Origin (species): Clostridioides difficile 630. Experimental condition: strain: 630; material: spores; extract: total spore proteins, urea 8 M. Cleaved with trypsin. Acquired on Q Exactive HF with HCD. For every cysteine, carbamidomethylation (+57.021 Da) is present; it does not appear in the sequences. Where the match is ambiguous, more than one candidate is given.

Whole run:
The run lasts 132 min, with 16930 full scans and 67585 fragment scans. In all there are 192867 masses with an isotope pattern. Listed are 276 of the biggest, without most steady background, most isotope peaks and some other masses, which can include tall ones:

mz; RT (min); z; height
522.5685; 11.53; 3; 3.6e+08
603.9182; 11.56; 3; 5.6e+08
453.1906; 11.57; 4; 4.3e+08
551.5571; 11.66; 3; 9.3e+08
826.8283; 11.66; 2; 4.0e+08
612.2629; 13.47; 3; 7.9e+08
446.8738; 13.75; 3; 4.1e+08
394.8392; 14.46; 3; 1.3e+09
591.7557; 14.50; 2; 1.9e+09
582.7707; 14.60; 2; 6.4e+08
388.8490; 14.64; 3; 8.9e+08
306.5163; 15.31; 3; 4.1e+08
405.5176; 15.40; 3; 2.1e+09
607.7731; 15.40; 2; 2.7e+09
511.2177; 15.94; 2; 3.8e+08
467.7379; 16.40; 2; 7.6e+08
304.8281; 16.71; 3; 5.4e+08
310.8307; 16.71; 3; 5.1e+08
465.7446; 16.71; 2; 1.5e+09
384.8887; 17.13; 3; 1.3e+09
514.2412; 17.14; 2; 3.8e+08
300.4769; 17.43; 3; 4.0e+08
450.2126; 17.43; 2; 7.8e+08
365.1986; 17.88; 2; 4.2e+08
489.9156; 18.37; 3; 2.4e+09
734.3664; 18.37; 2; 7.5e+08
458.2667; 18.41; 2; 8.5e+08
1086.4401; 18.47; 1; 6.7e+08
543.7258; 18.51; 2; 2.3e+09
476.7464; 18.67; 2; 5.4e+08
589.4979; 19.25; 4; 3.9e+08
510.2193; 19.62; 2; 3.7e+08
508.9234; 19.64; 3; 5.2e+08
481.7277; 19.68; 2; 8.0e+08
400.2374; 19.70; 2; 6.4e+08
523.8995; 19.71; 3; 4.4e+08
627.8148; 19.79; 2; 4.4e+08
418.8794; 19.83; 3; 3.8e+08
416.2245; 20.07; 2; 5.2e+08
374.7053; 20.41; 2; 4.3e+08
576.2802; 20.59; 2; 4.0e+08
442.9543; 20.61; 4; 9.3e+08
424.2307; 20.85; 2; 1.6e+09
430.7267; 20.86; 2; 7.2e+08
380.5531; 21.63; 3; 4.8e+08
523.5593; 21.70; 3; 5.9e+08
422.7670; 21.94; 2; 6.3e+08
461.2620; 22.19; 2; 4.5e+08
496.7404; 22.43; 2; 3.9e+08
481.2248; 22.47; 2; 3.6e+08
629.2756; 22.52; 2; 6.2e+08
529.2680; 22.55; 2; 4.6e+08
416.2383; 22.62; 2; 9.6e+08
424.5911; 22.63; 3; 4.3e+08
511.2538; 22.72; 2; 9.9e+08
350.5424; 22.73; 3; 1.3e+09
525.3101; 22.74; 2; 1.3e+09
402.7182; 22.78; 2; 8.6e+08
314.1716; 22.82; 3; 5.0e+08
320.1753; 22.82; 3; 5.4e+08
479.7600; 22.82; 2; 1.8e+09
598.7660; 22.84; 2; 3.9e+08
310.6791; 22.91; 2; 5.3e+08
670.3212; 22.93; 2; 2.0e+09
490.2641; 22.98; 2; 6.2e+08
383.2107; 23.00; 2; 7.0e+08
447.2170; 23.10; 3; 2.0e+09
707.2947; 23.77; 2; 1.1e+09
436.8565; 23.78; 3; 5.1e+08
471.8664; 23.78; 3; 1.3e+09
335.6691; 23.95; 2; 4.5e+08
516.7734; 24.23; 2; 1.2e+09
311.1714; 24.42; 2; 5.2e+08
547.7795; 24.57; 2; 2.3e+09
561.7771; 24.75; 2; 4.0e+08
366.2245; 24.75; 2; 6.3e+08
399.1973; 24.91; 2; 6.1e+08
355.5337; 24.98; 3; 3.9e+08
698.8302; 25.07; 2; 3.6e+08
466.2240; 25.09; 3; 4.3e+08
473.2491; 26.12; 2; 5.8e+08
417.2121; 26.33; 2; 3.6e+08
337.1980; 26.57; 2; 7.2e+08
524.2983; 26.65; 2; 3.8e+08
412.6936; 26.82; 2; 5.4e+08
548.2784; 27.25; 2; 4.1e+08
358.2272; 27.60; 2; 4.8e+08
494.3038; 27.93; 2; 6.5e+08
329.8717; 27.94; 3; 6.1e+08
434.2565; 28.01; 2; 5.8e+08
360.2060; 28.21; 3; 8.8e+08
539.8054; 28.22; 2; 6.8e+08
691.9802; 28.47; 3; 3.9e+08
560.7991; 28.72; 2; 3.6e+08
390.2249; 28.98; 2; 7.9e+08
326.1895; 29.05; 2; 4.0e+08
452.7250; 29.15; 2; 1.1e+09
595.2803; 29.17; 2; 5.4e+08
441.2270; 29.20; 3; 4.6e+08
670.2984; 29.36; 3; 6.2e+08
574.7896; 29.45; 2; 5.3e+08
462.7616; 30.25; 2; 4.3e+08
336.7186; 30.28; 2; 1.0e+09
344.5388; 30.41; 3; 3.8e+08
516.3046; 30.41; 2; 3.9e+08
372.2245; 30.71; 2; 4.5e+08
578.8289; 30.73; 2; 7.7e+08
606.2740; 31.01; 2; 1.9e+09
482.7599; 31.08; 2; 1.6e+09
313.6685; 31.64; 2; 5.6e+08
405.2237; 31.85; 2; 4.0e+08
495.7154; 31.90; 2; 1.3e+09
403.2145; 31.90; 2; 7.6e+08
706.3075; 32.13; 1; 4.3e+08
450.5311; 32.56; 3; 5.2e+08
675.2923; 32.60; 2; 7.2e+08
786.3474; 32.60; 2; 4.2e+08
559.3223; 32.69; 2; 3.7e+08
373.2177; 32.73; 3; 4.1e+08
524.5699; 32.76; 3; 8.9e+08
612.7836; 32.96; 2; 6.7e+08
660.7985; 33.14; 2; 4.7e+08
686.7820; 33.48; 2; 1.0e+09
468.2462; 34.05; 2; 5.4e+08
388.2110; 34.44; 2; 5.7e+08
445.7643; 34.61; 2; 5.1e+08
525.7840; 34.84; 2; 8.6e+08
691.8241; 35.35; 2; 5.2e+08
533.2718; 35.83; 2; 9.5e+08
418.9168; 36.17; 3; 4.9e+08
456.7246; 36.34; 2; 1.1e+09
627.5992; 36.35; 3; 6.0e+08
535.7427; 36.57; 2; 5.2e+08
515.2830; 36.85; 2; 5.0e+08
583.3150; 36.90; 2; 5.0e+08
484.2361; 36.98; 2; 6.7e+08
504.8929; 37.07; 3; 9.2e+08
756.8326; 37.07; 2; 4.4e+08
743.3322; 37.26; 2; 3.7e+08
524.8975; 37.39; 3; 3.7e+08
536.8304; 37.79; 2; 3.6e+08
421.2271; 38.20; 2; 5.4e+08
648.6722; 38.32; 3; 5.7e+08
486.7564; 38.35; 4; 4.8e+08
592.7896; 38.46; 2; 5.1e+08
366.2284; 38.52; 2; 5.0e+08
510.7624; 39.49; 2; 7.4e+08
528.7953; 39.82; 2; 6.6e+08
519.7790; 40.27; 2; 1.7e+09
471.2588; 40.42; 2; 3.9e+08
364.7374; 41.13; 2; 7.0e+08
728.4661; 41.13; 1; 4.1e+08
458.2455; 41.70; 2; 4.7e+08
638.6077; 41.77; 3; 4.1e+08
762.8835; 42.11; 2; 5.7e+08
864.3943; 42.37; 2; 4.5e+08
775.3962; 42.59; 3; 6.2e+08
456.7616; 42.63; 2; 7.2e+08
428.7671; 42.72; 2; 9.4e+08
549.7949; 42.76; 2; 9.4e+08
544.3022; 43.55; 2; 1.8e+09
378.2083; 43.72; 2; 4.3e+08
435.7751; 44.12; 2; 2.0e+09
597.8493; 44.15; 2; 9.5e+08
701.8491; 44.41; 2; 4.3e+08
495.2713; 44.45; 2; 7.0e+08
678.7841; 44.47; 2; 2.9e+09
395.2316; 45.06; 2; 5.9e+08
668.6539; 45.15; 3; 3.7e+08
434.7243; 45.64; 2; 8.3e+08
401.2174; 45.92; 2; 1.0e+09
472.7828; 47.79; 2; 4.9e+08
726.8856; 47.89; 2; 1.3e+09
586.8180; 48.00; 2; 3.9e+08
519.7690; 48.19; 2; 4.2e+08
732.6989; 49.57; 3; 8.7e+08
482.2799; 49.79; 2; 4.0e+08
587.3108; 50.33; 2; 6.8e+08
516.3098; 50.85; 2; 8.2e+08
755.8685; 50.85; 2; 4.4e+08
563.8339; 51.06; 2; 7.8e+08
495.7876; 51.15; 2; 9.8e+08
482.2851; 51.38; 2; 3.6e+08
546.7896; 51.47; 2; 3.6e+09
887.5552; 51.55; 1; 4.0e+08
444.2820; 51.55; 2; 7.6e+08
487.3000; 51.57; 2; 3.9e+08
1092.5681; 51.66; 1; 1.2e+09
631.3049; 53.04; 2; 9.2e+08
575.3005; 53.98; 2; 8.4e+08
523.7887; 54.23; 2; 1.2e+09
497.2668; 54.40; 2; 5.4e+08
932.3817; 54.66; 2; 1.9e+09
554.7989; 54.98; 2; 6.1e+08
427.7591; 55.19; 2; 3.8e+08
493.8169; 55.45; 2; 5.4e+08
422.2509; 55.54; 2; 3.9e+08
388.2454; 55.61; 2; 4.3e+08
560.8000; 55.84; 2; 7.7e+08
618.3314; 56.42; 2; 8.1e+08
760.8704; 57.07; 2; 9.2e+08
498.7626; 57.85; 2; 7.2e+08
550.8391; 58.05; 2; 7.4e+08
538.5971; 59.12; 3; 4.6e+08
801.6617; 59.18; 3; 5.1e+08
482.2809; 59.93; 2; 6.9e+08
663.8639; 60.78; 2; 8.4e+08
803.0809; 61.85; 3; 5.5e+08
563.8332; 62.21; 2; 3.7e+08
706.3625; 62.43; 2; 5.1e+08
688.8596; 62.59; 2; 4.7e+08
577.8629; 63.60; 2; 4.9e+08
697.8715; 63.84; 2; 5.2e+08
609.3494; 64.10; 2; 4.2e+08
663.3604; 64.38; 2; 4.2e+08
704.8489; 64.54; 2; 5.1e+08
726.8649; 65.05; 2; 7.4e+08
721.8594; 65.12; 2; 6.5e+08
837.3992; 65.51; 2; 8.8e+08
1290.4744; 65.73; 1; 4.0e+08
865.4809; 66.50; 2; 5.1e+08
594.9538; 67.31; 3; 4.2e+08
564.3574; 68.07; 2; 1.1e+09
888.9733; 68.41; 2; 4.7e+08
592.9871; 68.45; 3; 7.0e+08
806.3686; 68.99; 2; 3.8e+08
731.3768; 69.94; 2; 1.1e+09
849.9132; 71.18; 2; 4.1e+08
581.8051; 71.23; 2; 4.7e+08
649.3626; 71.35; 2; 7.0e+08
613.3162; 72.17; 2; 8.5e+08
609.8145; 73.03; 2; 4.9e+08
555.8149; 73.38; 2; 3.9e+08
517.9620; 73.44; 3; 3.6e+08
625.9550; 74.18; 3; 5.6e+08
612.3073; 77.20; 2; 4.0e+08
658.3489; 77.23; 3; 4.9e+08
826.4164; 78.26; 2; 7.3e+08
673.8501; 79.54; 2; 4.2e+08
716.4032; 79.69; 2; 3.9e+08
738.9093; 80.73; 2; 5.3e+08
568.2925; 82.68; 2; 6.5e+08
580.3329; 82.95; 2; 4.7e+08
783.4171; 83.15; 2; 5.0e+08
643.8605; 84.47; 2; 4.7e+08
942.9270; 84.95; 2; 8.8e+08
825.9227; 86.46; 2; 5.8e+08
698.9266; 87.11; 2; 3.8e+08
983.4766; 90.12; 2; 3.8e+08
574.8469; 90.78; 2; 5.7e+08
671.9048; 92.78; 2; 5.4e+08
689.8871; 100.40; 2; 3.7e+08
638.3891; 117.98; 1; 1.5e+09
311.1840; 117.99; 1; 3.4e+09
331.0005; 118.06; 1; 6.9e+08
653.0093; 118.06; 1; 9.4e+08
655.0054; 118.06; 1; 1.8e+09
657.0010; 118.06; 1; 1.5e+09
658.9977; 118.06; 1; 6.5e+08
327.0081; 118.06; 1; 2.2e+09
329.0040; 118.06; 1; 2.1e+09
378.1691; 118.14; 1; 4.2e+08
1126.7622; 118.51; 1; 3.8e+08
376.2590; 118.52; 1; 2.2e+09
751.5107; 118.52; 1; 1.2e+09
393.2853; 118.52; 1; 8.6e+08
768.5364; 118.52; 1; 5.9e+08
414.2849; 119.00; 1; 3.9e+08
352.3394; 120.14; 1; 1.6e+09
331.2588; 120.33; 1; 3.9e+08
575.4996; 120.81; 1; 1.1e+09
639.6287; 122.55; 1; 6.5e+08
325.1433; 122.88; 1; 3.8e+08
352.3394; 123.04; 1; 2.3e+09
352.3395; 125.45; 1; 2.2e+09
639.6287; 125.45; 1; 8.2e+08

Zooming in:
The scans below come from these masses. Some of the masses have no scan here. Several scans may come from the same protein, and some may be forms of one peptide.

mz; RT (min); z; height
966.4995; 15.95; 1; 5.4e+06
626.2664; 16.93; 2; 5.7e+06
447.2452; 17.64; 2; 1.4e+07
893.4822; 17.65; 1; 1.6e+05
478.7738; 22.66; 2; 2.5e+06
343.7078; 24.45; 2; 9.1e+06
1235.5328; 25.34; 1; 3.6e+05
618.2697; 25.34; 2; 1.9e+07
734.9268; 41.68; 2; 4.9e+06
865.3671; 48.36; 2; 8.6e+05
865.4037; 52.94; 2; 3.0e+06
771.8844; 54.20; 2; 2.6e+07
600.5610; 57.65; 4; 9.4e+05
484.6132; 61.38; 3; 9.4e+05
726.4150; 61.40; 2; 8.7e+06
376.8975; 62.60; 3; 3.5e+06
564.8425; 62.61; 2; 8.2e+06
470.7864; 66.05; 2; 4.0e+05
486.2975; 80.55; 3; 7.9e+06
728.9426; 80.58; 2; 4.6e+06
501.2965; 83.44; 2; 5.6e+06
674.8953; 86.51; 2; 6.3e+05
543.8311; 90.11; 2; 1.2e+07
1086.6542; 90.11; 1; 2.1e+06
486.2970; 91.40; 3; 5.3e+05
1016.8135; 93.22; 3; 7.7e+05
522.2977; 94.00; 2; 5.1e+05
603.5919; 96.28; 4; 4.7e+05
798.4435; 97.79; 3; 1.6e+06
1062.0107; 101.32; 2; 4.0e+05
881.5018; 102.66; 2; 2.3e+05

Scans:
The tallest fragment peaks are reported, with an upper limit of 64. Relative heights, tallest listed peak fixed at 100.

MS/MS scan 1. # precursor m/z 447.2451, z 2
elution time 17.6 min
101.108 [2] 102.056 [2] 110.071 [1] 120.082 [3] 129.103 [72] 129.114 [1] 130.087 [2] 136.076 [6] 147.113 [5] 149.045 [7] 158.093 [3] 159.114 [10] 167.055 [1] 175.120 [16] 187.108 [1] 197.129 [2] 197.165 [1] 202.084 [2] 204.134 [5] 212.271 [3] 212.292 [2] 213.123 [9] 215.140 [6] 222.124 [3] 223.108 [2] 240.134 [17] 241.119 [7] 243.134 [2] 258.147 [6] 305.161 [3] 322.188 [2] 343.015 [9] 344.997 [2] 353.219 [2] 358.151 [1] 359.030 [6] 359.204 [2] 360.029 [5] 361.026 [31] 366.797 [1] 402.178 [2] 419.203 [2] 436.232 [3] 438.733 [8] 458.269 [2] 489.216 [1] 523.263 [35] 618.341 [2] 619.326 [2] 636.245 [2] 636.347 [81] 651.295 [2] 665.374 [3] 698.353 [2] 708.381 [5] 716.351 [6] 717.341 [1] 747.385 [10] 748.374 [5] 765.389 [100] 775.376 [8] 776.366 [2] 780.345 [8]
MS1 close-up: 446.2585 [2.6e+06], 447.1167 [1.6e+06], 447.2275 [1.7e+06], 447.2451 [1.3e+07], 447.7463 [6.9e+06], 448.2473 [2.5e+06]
Annotated peaks:
175.120 y1
322.188 y2
436.232 y3
523.263 y4
636.347 y5
765.389 y6
258.147 b2
158.093 y1-NH3
305.161 y2-NH3
419.203 y3-NH3
618.341 y5-H2O
619.326 y5-NH3
747.385 y6-H2O
240.134 b2-H2O
241.119 b2-NH3
353.219 b3-H2O
101.108 a1
438.733 precursor-NH3++
202.084 SN internal
215.140 EI-CO internal
243.134 EI internal
102.056 imm. E
120.082 imm. F
129.114 imm. R
Sequence: KEISNFR
ID confidence: very high

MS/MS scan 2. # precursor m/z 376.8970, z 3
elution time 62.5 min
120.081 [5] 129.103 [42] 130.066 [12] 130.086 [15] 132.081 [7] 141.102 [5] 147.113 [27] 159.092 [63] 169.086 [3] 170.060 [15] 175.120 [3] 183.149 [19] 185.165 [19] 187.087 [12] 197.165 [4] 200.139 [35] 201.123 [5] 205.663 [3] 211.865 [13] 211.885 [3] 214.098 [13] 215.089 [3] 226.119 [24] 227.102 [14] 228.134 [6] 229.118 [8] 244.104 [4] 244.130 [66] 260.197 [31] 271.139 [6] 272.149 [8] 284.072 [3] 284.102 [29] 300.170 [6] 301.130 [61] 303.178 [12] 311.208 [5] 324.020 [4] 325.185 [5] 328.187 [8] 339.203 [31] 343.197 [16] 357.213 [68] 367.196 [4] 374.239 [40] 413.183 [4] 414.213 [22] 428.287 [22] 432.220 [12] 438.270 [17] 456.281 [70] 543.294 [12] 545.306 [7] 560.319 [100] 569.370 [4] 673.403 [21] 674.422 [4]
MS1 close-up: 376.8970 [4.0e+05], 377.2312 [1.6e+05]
Annotated peaks:
147.113 y1
260.197 y2
374.239 y3
560.319 y4
673.403 y5
244.130 b2
357.213 b3
456.281 b4
569.370 b5
129.103 y1-H2O
130.086 y1-NH3
543.294 y4-NH3
272.149 y4-NH3++
226.119 b2-H2O
227.102 b2-NH3
339.203 b3-H2O
438.270 b4-H2O
428.287 a4
200.139 NI-CO internal
201.123 DL-CO internal
228.134 NI internal
229.118 DL internal
300.170 IW internal
301.130 WN internal
328.187 DLV internal
414.213 IWN internal
159.092 imm. W
Sequence: KDLVIWNIK
ID confidence: very high

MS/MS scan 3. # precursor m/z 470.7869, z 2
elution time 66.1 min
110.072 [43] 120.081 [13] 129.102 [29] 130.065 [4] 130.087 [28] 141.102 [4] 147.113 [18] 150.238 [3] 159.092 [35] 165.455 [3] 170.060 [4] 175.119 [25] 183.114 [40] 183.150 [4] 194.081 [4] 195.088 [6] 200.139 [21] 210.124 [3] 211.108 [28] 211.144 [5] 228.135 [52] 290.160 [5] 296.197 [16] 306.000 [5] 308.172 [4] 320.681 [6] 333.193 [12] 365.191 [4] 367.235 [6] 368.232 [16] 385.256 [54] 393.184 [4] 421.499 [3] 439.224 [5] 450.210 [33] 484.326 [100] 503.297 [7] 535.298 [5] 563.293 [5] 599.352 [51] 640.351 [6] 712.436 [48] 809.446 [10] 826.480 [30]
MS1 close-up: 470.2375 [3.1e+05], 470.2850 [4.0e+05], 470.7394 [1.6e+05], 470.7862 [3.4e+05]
Annotated peaks:
175.119 y1
385.256 y3
484.326 y4
599.352 y5
712.436 y6
826.480 y7
228.135 b2
368.232 y3-NH3
809.446 y7-NH3
210.124 b2-H2O
211.108 b2-NH3
439.224 b4-NH3
200.139 a2
183.150 PI-CO internal
211.144 PI internal
Sequence: LNLDVPIR with an M+1 precursor
ID confidence: very high

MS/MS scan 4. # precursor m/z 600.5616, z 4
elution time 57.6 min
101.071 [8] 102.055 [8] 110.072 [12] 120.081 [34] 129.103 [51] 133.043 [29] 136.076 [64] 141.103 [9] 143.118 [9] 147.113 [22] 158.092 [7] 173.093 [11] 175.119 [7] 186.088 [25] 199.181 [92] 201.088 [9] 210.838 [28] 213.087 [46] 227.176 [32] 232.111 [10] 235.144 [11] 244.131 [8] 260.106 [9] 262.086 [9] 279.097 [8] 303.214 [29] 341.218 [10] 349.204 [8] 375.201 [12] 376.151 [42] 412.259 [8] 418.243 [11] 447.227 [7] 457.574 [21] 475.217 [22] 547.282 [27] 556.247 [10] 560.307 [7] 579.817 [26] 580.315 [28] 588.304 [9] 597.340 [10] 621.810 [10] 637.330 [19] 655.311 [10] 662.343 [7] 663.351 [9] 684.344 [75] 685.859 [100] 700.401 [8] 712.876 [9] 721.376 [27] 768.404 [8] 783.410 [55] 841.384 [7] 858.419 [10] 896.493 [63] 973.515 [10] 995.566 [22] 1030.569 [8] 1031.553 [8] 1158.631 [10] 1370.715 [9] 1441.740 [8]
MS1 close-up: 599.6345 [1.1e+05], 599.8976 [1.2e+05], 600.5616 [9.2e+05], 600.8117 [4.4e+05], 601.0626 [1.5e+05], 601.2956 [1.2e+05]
Annotated peaks:
147.113 y1
303.214 y2
418.243 y3
547.282 y4
684.344 y5
783.410 y6
896.493 y7
995.566 y8
1158.631 y9
579.817 y9++
637.330 y10++
1370.715 y11
685.859 y11++
457.574 y11+++
1441.740 y12
721.376 y12++
227.176 b2
341.218 b3
412.259 b4
597.340 b6
858.419 b8
129.103 y1-H2O
580.315 b6-NH3
841.384 b8-NH3
199.181 a2
158.092 NA-CO internal
186.088 NA internal
213.087 PD internal
232.111 CV-CO internal
260.106 CV internal
262.086 TC internal
279.097 DY internal
376.151 PDY internal
475.217 PDYV internal
588.304 PDYVL internal
101.071 imm. Q
102.055 imm. E
110.072 imm. H
133.043 imm. C(cam)
136.076 imm. Y
Sequence: LINAGQTCVAPDYVLVHEDRK with an M+1 precursor
ID confidence: very high

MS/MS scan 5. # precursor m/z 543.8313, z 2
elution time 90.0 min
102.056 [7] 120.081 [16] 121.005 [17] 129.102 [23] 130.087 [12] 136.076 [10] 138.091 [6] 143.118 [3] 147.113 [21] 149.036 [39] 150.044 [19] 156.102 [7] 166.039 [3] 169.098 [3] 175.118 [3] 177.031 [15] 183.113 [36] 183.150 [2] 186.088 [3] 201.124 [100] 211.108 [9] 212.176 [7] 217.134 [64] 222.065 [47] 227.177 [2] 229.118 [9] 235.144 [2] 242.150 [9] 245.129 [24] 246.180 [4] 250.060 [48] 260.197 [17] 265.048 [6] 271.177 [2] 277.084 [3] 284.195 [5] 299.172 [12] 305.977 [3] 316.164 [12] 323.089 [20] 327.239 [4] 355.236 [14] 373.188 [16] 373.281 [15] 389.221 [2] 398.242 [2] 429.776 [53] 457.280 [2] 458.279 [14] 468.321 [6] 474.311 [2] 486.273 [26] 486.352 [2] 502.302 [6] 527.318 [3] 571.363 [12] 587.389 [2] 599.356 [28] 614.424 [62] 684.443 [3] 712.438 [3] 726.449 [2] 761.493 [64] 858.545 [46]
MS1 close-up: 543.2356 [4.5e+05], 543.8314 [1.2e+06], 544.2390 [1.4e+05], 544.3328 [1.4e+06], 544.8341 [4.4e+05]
Annotated peaks:
147.113 y1
260.197 y2
373.281 y3
614.424 y6
761.493 y7
858.545 y8
429.776 y8++
229.118 b2
129.102 y1-H2O
130.087 y1-NH3
211.108 b2-H2O
102.056 a1
201.124 a2
217.134 PF-CO internal
227.177 IL internal
242.150 AGI internal
245.129 PF internal
284.195 GIL internal
316.164 PFA internal
355.236 AGIL internal
373.188 PFAG internal
389.221 FAGI internal
486.273 PFAGI internal
599.356 PFAGIL internal
120.081 imm. F
Sequence: EVPFAGILLK
ID confidence: high

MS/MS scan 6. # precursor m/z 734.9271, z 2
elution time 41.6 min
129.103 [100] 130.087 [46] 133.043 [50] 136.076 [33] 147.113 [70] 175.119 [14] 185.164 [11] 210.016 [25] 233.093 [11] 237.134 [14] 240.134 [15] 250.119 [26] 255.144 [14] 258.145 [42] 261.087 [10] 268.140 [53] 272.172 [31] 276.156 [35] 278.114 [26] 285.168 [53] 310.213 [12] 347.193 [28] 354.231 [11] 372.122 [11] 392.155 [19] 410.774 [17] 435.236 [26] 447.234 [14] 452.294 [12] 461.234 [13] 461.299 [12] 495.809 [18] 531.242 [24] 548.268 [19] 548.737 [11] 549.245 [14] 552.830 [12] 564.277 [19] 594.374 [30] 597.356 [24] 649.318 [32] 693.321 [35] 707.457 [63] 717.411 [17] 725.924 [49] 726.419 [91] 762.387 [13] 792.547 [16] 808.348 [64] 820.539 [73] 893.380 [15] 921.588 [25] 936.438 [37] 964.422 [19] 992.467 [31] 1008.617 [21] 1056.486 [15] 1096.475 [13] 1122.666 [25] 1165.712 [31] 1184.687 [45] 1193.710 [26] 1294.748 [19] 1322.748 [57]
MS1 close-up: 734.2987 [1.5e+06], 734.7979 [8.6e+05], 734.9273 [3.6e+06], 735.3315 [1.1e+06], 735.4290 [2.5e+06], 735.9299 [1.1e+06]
Annotated peaks:
147.113 y1
276.156 y2
347.193 y3
461.234 y4
548.268 y5
649.318 y6
1184.687 y11
285.168 b2
594.374 b5
707.457 b6
354.231 b6++
820.539 b7
410.774 b7++
921.588 b8
461.299 b8++
1008.617 b9
1122.666 b10
1193.710 b11
597.356 b11++
1322.748 b12
129.103 y1-H2O
130.087 y1-NH3
258.145 y2-H2O
531.242 y5-NH3
268.140 b2-NH3
452.294 b8-H2O++
495.809 b9-H2O++
552.830 b10-H2O++
792.547 a7
1165.712 a11
1294.748 a12
725.924 precursor-H2O++
726.419 precursor-NH3++
310.213 PIV internal
Sequence: QRPIVIITSNAEK
ID confidence: very high

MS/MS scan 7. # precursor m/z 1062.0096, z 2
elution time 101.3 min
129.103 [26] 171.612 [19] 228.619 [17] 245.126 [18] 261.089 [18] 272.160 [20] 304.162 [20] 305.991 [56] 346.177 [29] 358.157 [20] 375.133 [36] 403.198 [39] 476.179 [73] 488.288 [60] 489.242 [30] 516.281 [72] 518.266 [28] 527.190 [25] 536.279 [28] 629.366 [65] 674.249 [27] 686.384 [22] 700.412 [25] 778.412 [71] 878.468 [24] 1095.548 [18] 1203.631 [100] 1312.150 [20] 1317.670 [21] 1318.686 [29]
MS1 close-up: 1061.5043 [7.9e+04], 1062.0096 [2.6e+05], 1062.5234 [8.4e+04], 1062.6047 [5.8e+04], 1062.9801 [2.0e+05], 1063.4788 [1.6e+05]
Annotated peaks: none made
Sequence: unidentified

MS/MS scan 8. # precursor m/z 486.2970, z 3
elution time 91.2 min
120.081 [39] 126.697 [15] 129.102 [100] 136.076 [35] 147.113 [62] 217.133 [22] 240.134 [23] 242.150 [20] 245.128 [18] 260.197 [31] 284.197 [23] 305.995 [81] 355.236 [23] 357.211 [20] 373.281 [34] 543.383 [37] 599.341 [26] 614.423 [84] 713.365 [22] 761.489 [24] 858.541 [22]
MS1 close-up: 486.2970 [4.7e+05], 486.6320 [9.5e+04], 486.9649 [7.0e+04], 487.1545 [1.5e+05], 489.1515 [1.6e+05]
Compared with scan 5, this peptide measures about 370.22 Da heavier. Recurring here: scan 5's y1, y2, y3, y6, y7 and y8. Moved by the same mass: scan 5's b2 to 599.341 (b5 here).
Annotated peaks:
147.113 y1
260.197 y2
373.281 y3
543.383 y5
614.423 y6
761.489 y7
858.541 y8
599.341 b5
129.102 y1-H2O
217.133 PF-CO internal
242.150 AGI internal
245.128 PF internal
284.197 GIL internal
355.236 AGIL internal
357.211 KEV internal
120.081 imm. F
Sequence: IEKEVPFAGILLK
ID confidence: very high

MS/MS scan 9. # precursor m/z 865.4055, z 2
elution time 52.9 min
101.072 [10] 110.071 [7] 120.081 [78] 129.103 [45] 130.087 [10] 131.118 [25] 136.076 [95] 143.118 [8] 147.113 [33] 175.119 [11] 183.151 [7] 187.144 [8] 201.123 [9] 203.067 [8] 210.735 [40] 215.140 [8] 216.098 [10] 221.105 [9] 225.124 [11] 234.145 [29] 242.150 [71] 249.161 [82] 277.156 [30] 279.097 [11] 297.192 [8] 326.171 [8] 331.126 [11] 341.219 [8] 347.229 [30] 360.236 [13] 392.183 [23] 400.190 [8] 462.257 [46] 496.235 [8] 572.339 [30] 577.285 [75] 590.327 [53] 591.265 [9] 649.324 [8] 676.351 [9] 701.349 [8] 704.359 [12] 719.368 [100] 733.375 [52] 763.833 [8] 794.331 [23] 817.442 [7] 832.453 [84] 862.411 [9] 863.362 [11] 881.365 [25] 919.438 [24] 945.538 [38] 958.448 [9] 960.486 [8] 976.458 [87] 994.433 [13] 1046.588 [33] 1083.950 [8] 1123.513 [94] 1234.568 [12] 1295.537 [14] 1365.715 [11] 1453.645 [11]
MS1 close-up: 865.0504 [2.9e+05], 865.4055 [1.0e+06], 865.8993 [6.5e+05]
Annotated peaks:
147.113 y1
234.145 y2
347.229 y3
462.257 y4
577.285 y5
676.351 y6
733.375 y7
862.411 y8
919.438 y9
976.458 y10
1453.645 y14
277.156 b2
392.183 b3
129.103 y1-H2O
130.087 y1-NH3
958.448 y10-H2O
1234.568 y12-NH3
794.331 b7-NH3
249.161 a2
201.123 IS internal
203.067 DS internal
216.098 SQ internal
279.097 YD internal
331.126 DSQ internal
101.072 imm. Q
120.081 imm. F
136.076 imm. Y
Sequence: LYDSQFGGEGVDDISK
ID confidence: high

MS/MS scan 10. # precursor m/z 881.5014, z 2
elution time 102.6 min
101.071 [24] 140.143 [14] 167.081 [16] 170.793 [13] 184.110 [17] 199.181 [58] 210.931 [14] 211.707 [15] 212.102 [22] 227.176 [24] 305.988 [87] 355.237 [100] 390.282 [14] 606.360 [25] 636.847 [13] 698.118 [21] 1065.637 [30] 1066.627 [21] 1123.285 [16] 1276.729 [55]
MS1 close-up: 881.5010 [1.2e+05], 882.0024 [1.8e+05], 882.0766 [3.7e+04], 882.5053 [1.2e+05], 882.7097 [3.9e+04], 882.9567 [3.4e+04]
Annotated peaks:
1065.637 y9
1276.729 y11
227.176 b2
355.237 b3
199.181 a2
184.110 PN-CO internal
212.102 PN internal
606.360 PNPLAL internal
101.071 imm. Q
Sequence: IIQMPNPLALYIFTK
ID confidence: high

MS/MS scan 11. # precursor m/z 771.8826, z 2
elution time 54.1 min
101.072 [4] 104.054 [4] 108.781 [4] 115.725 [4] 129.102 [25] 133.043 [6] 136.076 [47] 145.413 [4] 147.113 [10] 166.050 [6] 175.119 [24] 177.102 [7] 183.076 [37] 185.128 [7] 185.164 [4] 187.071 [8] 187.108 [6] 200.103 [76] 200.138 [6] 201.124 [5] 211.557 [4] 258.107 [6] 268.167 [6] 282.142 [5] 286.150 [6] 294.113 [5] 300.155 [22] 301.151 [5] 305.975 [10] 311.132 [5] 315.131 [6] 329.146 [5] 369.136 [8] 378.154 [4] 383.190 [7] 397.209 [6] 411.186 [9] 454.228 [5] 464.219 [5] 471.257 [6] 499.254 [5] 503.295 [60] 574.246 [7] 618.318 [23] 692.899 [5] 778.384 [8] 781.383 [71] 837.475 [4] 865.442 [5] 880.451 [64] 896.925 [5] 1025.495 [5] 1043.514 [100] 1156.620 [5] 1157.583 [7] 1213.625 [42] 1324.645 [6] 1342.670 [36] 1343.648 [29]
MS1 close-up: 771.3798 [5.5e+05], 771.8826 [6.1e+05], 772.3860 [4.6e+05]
Annotated peaks:
175.119 y1
503.295 y4
618.318 y5
781.383 y6
880.451 y7
1043.514 y8
1213.625 y10
1342.670 y11
200.103 b2
329.146 b3
499.254 b5
286.150 y2-NH3
1025.495 y8-H2O
1324.645 y11-H2O
183.076 b2-NH3
311.132 b3-H2O
369.136 b4-NH3
301.151 a3
471.257 a5
187.071 EG internal
201.124 TV internal
258.107 QE internal
300.155 EGL internal
315.131 QEG internal
101.072 imm. Q
136.076 imm. Y
Sequence: AQEGLYVYDTVQR with an M+1 precursor
ID confidence: very high

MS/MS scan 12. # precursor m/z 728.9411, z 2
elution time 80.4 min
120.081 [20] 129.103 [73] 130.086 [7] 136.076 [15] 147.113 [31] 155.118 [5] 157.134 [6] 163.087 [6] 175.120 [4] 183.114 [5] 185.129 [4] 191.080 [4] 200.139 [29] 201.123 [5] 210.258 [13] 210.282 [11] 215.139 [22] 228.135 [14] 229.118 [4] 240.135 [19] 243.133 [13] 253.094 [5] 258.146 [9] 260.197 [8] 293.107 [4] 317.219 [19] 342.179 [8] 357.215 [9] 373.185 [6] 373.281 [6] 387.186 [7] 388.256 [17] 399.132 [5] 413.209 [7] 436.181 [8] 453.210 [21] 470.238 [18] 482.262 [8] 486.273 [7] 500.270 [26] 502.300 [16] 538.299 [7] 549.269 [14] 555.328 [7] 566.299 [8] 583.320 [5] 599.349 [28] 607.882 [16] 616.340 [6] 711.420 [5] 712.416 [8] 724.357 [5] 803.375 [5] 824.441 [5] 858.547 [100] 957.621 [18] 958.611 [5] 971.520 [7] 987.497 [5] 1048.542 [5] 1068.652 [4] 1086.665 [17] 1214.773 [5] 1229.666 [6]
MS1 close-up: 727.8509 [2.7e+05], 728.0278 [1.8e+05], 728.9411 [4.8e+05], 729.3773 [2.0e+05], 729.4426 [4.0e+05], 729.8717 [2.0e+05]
The same neutral mass as scan 8, at another charge, but 11 min earlier. The peaks in common include that scan's b5, y1, y2, y3 and y8.
Annotated peaks:
147.113 y1
260.197 y2
373.281 y3
858.547 y8
957.621 y9
1086.665 y10
1214.773 y11
607.882 y11++
243.133 b2
500.270 b4
599.349 b5
971.520 b9
129.103 y1-H2O
130.086 y1-NH3
1068.652 y10-H2O
482.262 b4-H2O
215.139 a2
201.123 EV-CO internal
229.118 EV internal
240.135 EK-H2O internal
258.146 EK internal
357.215 KEV internal
373.185 PFAG internal
387.186 EKE internal
486.273 PFAGI internal
120.081 imm. F
Sequence: IEKEVPFAGILLK
ID confidence: very high

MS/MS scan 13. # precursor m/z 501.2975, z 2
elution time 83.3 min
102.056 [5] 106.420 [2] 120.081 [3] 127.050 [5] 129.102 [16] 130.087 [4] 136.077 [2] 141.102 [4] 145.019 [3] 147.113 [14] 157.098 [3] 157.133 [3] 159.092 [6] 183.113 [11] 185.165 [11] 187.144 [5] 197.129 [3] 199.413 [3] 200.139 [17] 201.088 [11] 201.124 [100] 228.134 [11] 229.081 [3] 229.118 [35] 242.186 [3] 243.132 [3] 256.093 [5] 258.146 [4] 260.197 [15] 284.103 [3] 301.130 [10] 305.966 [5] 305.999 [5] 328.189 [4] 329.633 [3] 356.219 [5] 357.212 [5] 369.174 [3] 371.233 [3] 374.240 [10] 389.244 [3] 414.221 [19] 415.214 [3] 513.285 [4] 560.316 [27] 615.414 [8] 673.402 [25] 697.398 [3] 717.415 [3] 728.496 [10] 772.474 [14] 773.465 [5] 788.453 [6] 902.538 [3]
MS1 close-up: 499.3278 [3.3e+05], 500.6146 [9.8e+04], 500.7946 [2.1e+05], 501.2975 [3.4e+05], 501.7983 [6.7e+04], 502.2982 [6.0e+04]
Annotated peaks:
147.113 y1
260.197 y2
374.240 y3
560.316 y4
673.402 y5
772.474 y6
229.118 b2
328.189 b3
129.102 y1-H2O
130.087 y1-NH3
242.186 y2-H2O
357.212 y3-NH3
201.124 a2
200.139 NI-CO internal
228.134 NI internal
301.130 WN internal
513.285 VIWN internal
159.092 imm. W
Sequence: DLVIWNIK with an M+1 precursor
ID confidence: very high

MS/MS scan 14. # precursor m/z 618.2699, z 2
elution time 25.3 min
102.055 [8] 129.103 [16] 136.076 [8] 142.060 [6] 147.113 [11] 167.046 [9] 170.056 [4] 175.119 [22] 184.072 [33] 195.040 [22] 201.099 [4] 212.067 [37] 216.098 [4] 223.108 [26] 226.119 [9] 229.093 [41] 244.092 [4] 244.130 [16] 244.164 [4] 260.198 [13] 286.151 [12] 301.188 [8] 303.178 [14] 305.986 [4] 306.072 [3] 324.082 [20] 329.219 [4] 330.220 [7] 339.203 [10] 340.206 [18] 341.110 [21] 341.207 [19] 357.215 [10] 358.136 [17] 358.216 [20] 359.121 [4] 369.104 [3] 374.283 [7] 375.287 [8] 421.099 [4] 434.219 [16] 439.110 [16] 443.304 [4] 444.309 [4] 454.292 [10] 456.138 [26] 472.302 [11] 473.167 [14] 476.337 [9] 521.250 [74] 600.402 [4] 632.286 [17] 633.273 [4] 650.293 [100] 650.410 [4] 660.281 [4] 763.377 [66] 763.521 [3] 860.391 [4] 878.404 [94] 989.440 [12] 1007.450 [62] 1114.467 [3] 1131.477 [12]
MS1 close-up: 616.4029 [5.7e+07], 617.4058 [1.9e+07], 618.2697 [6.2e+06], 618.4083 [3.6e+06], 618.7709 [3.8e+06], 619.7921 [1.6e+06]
Annotated peaks:
175.119 y1
303.178 y2
434.219 y3
521.250 y4
650.293 y5
763.377 y6
878.404 y7
1007.450 y8
229.093 b2
358.136 b3
473.167 b4
286.151 y2-NH3
632.286 y5-H2O
633.273 y5-NH3
860.391 y7-H2O
989.440 y8-H2O
212.067 b2-NH3
341.110 b3-NH3
456.138 b4-NH3
201.099 a2
216.098 NE-CO internal
244.092 NE internal
359.121 NED internal
102.055 imm. E
Sequence: NNEDIESMQR
ID confidence: very high

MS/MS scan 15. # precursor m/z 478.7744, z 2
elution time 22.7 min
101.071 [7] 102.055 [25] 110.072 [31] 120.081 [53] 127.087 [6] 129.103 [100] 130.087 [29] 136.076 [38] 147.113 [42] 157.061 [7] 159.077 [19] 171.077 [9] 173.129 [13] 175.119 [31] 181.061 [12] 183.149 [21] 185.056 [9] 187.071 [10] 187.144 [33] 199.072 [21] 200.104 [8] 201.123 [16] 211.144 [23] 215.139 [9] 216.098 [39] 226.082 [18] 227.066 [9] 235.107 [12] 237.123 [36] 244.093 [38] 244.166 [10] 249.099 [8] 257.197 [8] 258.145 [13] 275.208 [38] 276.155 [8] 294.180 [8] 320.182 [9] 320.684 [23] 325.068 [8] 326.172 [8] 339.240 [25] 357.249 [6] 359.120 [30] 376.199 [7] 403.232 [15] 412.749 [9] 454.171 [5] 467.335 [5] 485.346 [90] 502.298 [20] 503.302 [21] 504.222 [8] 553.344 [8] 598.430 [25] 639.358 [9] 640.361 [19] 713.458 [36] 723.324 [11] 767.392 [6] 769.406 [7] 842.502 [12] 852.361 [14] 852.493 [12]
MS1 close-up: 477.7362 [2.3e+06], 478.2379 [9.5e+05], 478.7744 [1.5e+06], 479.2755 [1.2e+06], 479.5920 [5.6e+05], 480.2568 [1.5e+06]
Annotated peaks:
147.113 y1
275.208 y2
485.346 y4
598.430 y5
713.458 y6
842.502 y7
244.093 b2
359.120 b3
129.103 y1-H2O
130.087 y1-NH3
257.197 y2-H2O
467.335 y4-H2O
412.749 y7-H2O++
226.082 b2-H2O
227.066 b2-NH3
216.098 a2
326.172 DIP internal
339.240 PIK internal
102.055 imm. E
Sequence: NEDIPIKK
ID confidence: very high

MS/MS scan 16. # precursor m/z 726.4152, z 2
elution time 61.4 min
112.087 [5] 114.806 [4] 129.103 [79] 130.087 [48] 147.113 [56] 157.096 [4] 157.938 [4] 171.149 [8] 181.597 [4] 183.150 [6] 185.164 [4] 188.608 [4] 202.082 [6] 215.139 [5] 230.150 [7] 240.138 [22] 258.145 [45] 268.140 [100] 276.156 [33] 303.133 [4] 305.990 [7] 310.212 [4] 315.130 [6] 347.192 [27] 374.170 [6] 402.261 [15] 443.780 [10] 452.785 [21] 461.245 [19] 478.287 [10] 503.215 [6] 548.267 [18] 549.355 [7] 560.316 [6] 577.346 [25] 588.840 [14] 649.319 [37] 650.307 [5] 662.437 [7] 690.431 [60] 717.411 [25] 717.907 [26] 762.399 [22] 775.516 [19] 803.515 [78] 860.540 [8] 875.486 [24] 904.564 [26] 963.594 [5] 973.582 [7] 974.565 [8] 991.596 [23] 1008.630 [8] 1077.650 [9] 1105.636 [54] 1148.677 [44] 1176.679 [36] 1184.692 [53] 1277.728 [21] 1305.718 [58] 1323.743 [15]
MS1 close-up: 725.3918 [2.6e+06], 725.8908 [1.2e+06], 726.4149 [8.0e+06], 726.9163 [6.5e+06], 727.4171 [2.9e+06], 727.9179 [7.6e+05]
Against scan 6, this peptide measures about 17.02 Da lighter. Recurring here: that scan's y1, y2, y3, y5, y6 and y11. Moved by the same mass, divided by the ion's charge: scan 6's b2 to 268.140, b5 to 577.346, b6 to 690.431, b7 to 803.515, b7++ to 402.261.
Annotated peaks:
147.113 y1
276.156 y2
347.192 y3
548.267 y5
649.319 y6
762.399 y7
875.486 y8
1184.692 y11
268.140 b2
577.346 b5
690.431 b6
803.515 b7
402.261 b7++
904.564 b8
452.785 b8++
991.596 b9
1105.636 b10
1176.679 b11
588.840 b11++
1305.718 b12
129.103 y1-H2O
130.087 y1-NH3
258.145 y2-H2O
560.316 b5-NH3
443.780 b8-H2O++
973.582 b9-H2O
549.355 a5
662.437 a6
775.516 a7
963.594 a9
1077.650 a10
1148.677 a11
1277.728 a12
717.411 precursor-H2O++
717.907 precursor-NH3++
202.082 SN internal
215.139 IT internal
310.212 PIV internal
315.130 NAE internal
374.170 TSNA internal
112.087 imm. R-NH3
Sequence: (pyro)-QRPIVIITSNAEK
ID confidence: very high

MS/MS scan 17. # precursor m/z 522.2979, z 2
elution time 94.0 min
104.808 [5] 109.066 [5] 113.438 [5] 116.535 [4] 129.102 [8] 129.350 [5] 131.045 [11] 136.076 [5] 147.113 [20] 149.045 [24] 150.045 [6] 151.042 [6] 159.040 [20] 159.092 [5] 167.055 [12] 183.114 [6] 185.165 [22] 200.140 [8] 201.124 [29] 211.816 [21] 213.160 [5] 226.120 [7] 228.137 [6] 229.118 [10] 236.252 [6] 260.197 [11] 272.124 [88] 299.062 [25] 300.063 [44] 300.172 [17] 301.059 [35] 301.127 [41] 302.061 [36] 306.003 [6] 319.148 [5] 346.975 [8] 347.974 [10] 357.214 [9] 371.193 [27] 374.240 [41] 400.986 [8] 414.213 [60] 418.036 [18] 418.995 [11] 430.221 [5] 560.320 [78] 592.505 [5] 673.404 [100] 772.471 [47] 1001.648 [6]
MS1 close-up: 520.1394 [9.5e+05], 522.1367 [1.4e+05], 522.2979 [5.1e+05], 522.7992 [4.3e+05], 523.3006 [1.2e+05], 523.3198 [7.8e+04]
Against scan 2, the neutral mass is about 85.09 Da lighter. Recurring here: that scan's y1, y2, y3, y4 and y5. Moved by the same mass: scan 2's b2 to 159.040 (b1 here), b3 to 272.124 (b2 here), b4 to 371.193 (b3 here).
Annotated peaks:
147.113 y1
260.197 y2
374.240 y3
560.320 y4
673.404 y5
772.471 y6
159.040 b1
272.124 b2
371.193 b3
129.102 y1-H2O
357.214 y3-NH3
131.045 a1
185.165 LV-CO internal
200.140 NI-CO internal
213.160 LV internal
228.137 NI internal
300.172 IW internal
301.127 WN internal
414.213 IWN internal
159.092 imm. W
Sequence: (carb)-DLVIWNIK
ID confidence: high

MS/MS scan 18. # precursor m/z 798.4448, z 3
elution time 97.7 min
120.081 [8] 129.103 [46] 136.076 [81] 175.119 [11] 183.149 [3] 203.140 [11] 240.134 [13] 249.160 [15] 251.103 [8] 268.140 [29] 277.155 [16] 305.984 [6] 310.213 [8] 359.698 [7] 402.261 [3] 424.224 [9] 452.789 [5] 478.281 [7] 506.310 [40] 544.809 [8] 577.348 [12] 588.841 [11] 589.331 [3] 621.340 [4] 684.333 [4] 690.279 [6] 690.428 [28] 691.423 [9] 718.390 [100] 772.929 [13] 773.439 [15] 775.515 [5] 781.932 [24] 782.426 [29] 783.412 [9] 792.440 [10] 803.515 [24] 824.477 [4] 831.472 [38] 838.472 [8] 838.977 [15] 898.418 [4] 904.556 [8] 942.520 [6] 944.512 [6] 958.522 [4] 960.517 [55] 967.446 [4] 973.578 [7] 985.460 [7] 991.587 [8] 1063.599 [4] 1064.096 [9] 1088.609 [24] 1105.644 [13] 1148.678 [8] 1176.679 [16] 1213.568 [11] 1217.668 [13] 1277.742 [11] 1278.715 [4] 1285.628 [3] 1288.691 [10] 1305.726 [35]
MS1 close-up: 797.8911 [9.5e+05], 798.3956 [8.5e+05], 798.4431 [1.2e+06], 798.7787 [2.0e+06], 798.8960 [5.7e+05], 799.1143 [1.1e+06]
Against scan 16, this peptide measures about 941.50 Da heavier. Shared peaks include scan 16's b7++, b8, b8++, b9, b10, b11, b11++ and b12. Moved by the same mass: scan 16's y1 to 1088.609 (y9 here), y2 to 1217.668 (y10 here), y3 to 1288.691 (y11 here).
Annotated peaks:
175.119 y1
506.310 y4
621.340 y5
718.390 y6
359.698 y6++
831.472 y7
960.517 y8
1088.609 y9
544.809 y9++
1217.668 y10
1288.691 y11
958.522 y17++
1063.599 y19++
268.140 b2
478.281 b4
577.348 b5
690.428 b6
803.515 b7
402.261 b7++
904.556 b8
452.789 b8++
991.587 b9
1105.644 b10
1176.679 b11
588.841 b11++
1305.726 b12
781.932 b14++
838.472 b15++
944.512 b17++
973.578 b9-H2O
772.929 b14-H2O++
775.515 a7
1148.678 a11
792.440 precursor-H2O+++
310.213 PIV internal
120.081 imm. F
838.977 b15++ 13C
1064.096 y19++ 13C
Sequence: (pyro)-QRPIVIITSNAEKELPDAFLR
ID confidence: very high

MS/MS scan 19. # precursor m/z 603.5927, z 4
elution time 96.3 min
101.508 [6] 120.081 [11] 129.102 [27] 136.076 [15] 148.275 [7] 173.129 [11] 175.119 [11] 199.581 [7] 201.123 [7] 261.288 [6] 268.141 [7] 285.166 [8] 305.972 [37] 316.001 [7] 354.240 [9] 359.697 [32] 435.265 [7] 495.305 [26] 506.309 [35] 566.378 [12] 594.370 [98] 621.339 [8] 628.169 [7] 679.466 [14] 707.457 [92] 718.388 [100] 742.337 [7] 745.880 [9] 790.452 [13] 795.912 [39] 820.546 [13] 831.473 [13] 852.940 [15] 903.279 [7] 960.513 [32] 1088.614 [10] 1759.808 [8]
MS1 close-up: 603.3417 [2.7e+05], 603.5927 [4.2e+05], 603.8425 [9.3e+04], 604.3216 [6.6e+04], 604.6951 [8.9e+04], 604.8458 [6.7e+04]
Annotated peaks:
175.119 y1
435.265 y3
506.309 y4
621.339 y5
718.388 y6
359.697 y6++
831.473 y7
960.513 y8
1088.614 y9
795.912 y14++
285.166 b2
495.305 b4
594.370 b5
707.457 b6
820.546 b7
790.452 b14++
268.141 b2-NH3
566.378 a5
679.466 a6
120.081 imm. F
Sequence: QRPIVIITSNAEKELPDAFLR with an M+1 precursor
ID confidence: very high

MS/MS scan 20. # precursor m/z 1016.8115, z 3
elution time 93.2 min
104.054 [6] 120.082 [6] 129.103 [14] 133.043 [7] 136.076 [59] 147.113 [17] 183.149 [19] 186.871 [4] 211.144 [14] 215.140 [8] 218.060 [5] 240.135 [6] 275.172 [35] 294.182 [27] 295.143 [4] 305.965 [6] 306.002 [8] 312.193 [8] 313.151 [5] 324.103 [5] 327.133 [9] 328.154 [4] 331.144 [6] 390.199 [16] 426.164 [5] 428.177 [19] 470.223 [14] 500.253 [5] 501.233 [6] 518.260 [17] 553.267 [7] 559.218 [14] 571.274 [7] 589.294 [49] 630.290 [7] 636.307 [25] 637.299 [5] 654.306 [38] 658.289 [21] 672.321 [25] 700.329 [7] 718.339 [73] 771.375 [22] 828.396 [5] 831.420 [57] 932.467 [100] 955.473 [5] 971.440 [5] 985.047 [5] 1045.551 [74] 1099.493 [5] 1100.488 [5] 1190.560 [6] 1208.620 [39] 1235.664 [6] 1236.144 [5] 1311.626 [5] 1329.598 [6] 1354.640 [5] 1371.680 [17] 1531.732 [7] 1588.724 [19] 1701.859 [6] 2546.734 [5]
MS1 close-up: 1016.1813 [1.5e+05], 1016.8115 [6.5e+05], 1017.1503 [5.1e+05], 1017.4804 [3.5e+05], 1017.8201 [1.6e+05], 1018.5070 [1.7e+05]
Annotated peaks: none made
Sequence: unidentified

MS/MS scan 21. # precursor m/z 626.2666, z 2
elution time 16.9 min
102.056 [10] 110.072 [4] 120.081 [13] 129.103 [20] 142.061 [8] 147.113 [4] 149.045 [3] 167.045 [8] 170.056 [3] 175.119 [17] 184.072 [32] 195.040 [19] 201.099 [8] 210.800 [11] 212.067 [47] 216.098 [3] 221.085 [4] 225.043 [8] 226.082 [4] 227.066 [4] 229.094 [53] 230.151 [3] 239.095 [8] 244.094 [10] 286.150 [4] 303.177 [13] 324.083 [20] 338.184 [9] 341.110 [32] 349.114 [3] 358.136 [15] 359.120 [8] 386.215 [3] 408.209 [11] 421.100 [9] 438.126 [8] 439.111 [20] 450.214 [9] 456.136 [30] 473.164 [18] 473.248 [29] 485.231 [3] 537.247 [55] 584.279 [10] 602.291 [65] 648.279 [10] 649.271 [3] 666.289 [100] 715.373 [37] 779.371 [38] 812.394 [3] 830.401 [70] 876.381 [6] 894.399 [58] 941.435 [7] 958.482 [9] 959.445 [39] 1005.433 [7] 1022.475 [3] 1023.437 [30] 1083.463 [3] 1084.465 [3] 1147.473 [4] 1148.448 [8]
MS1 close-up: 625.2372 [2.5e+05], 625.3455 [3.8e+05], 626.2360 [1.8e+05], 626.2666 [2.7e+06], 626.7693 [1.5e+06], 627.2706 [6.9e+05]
Compared with scan 14, this peptide measures about 15.99 Da heavier. The peaks in common include scan 14's b2, b3, b4, y1 and y2. Shifted by that mass: that scan's y3 to 450.214, y4 to 537.247, y5 to 666.289, y6 to 779.371, y7 to 894.399.
Annotated peaks:
175.119 y1
303.177 y2
450.214 y3
537.247 y4
666.289 y5
779.371 y6
894.399 y7
1023.437 y8
229.094 b2
358.136 b3
473.164 b4
286.150 y2-NH3
386.215 y3-CH4SO
473.248 y4-CH4SO
602.291 y5-CH4SO
648.279 y5-H2O
715.373 y6-CH4SO
830.401 y7-CH4SO
876.381 y7-H2O
959.445 y8-CH4SO
1005.433 y8-H2O
212.067 b2-NH3
341.110 b3-NH3
456.136 b4-NH3
201.099 a2
216.098 NE-CO internal
226.082 NE-H2O internal
244.094 NE internal
359.120 NED internal
102.056 imm. E
Sequence: NNEDIESM(ox)QR
ID confidence: very high

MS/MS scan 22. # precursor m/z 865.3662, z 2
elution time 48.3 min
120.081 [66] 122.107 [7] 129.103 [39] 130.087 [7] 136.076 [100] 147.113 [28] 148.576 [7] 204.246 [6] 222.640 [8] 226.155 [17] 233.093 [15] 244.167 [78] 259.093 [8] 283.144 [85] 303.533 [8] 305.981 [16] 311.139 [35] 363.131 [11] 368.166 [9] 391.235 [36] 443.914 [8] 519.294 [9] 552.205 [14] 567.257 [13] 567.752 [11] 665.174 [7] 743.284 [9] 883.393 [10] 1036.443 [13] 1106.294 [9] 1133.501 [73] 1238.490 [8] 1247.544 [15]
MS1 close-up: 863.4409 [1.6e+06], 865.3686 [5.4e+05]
Annotated peaks:
147.113 y1
244.167 y2
391.235 y3
519.294 y4
1036.443 y8
1133.501 y9
567.257 y9++
1247.544 y10
311.139 b2
368.166 b3
129.103 y1-H2O
130.087 y1-NH3
226.155 y2-H2O
283.144 a2
120.081 imm. F
136.076 imm. Y
Sequence: YFGDNPCNNEQFPK
ID confidence: very high

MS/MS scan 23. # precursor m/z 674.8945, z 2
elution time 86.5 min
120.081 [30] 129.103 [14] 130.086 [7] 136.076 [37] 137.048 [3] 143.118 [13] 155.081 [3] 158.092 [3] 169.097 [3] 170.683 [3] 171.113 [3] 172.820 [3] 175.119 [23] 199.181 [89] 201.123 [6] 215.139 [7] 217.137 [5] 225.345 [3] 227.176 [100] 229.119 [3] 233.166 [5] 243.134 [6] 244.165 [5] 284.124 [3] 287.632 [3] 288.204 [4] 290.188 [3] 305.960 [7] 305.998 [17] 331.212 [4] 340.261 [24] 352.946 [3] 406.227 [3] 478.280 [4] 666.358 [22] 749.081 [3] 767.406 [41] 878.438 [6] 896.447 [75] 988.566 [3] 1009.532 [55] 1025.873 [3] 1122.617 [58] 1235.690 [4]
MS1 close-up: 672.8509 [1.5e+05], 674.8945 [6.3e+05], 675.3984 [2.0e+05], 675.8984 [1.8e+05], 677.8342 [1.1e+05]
Annotated peaks:
175.119 y1
331.212 y3
478.280 y4
666.358 y6
767.406 y7
896.447 y8
1009.532 y9
1122.617 y10
1235.690 y11
227.176 b2
340.261 b3
158.092 y1-NH3
878.438 y8-H2O
199.181 a2
215.139 LE-CO internal
243.134 LE internal
120.081 imm. F
Sequence: ILLLETSTFGVR
ID confidence: very high

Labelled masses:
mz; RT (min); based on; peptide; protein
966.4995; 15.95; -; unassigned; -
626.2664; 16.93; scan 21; NNEDIESM(ox)QR; ATPase (Q185C3)
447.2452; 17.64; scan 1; KEISNFR; ATPase (Q185C3)
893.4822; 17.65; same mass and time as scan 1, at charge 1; KEISNFR; ATPase (Q185C3)
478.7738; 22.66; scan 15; NEDIPIKK; DUF111 family protein (A0A069AKE7)
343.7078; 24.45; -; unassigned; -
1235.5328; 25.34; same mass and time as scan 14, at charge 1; NNEDIESMQR; ATPase (Q185C3)
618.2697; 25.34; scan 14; NNEDIESMQR; ATPase (Q185C3)
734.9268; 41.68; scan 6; QRPIVIITSNAEK; ATPase (Q185C3)
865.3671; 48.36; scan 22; YFGDNPCNNEQFPK; aldH
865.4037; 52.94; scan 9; LYDSQFGGEGVDDISK; ATPase (Q185C3)
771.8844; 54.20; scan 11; AQEGLYVYDTVQR with an M+1 precursor; ATPase (Q185C3)
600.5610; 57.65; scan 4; LINAGQTCVAPDYVLVHEDRK with an M+1 precursor; aldH
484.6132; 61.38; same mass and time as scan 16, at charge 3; (pyro)-QRPIVIITSNAEK; ATPase (Q185C3)
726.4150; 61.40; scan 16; (pyro)-QRPIVIITSNAEK; ATPase (Q185C3)
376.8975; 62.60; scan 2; KDLVIWNIK; ATPase (Q185C3)
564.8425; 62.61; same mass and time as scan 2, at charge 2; KDLVIWNIK; ATPase (Q185C3)
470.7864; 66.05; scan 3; LNLDVPIR with an M+1 precursor; aldH
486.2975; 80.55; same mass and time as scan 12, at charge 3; IEKEVPFAGILLK; ATPase (Q185C3)
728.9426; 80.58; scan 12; IEKEVPFAGILLK; ATPase (Q185C3)
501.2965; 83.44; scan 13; DLVIWNIK with an M+1 precursor; ATPase (Q185C3)
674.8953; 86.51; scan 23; ILLLETSTFGVR; DUF111 family protein (A0A069AKE7)
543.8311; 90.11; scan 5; EVPFAGILLK; ATPase (Q185C3)
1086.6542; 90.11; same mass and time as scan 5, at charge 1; EVPFAGILLK; ATPase (Q185C3)
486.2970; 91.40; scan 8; IEKEVPFAGILLK; ATPase (Q185C3)
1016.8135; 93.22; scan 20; unassigned; -
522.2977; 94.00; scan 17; (carb)-DLVIWNIK; ATPase (Q185C3)
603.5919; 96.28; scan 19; QRPIVIITSNAEKELPDAFLR with an M+1 precursor; ATPase (Q185C3)
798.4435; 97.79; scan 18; (pyro)-QRPIVIITSNAEKELPDAFLR; ATPase (Q185C3)
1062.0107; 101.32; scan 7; unassigned; -
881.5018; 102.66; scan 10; IIQMPNPLALYIFTK; aldH

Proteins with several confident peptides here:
- Scans 1, 2, 5, 6, 8, 9, 11, 12, 13, 14, 16, 17, 18, 19 and 21: 10 peptides of ATPase (CD630_22490, Q185C3). These scans cover residues 4-10, 58-66, 71-99, 156-176 and 249-271 of its 273 residues.
- Scans 3, 4, 10 and 22: 4 peptides of Aldehyde dehydrogenase (aldH, Q185Z3). These scans cover residues 236-256, 270-283, 354-368 and 431-438 of its 454 residues.
- Scans 15 and 23: 2 peptides of DUF111 family protein (BN1095_210098, A0A069AKE7). These scans cover residues 69-80 and 130-137 of its 156 residues.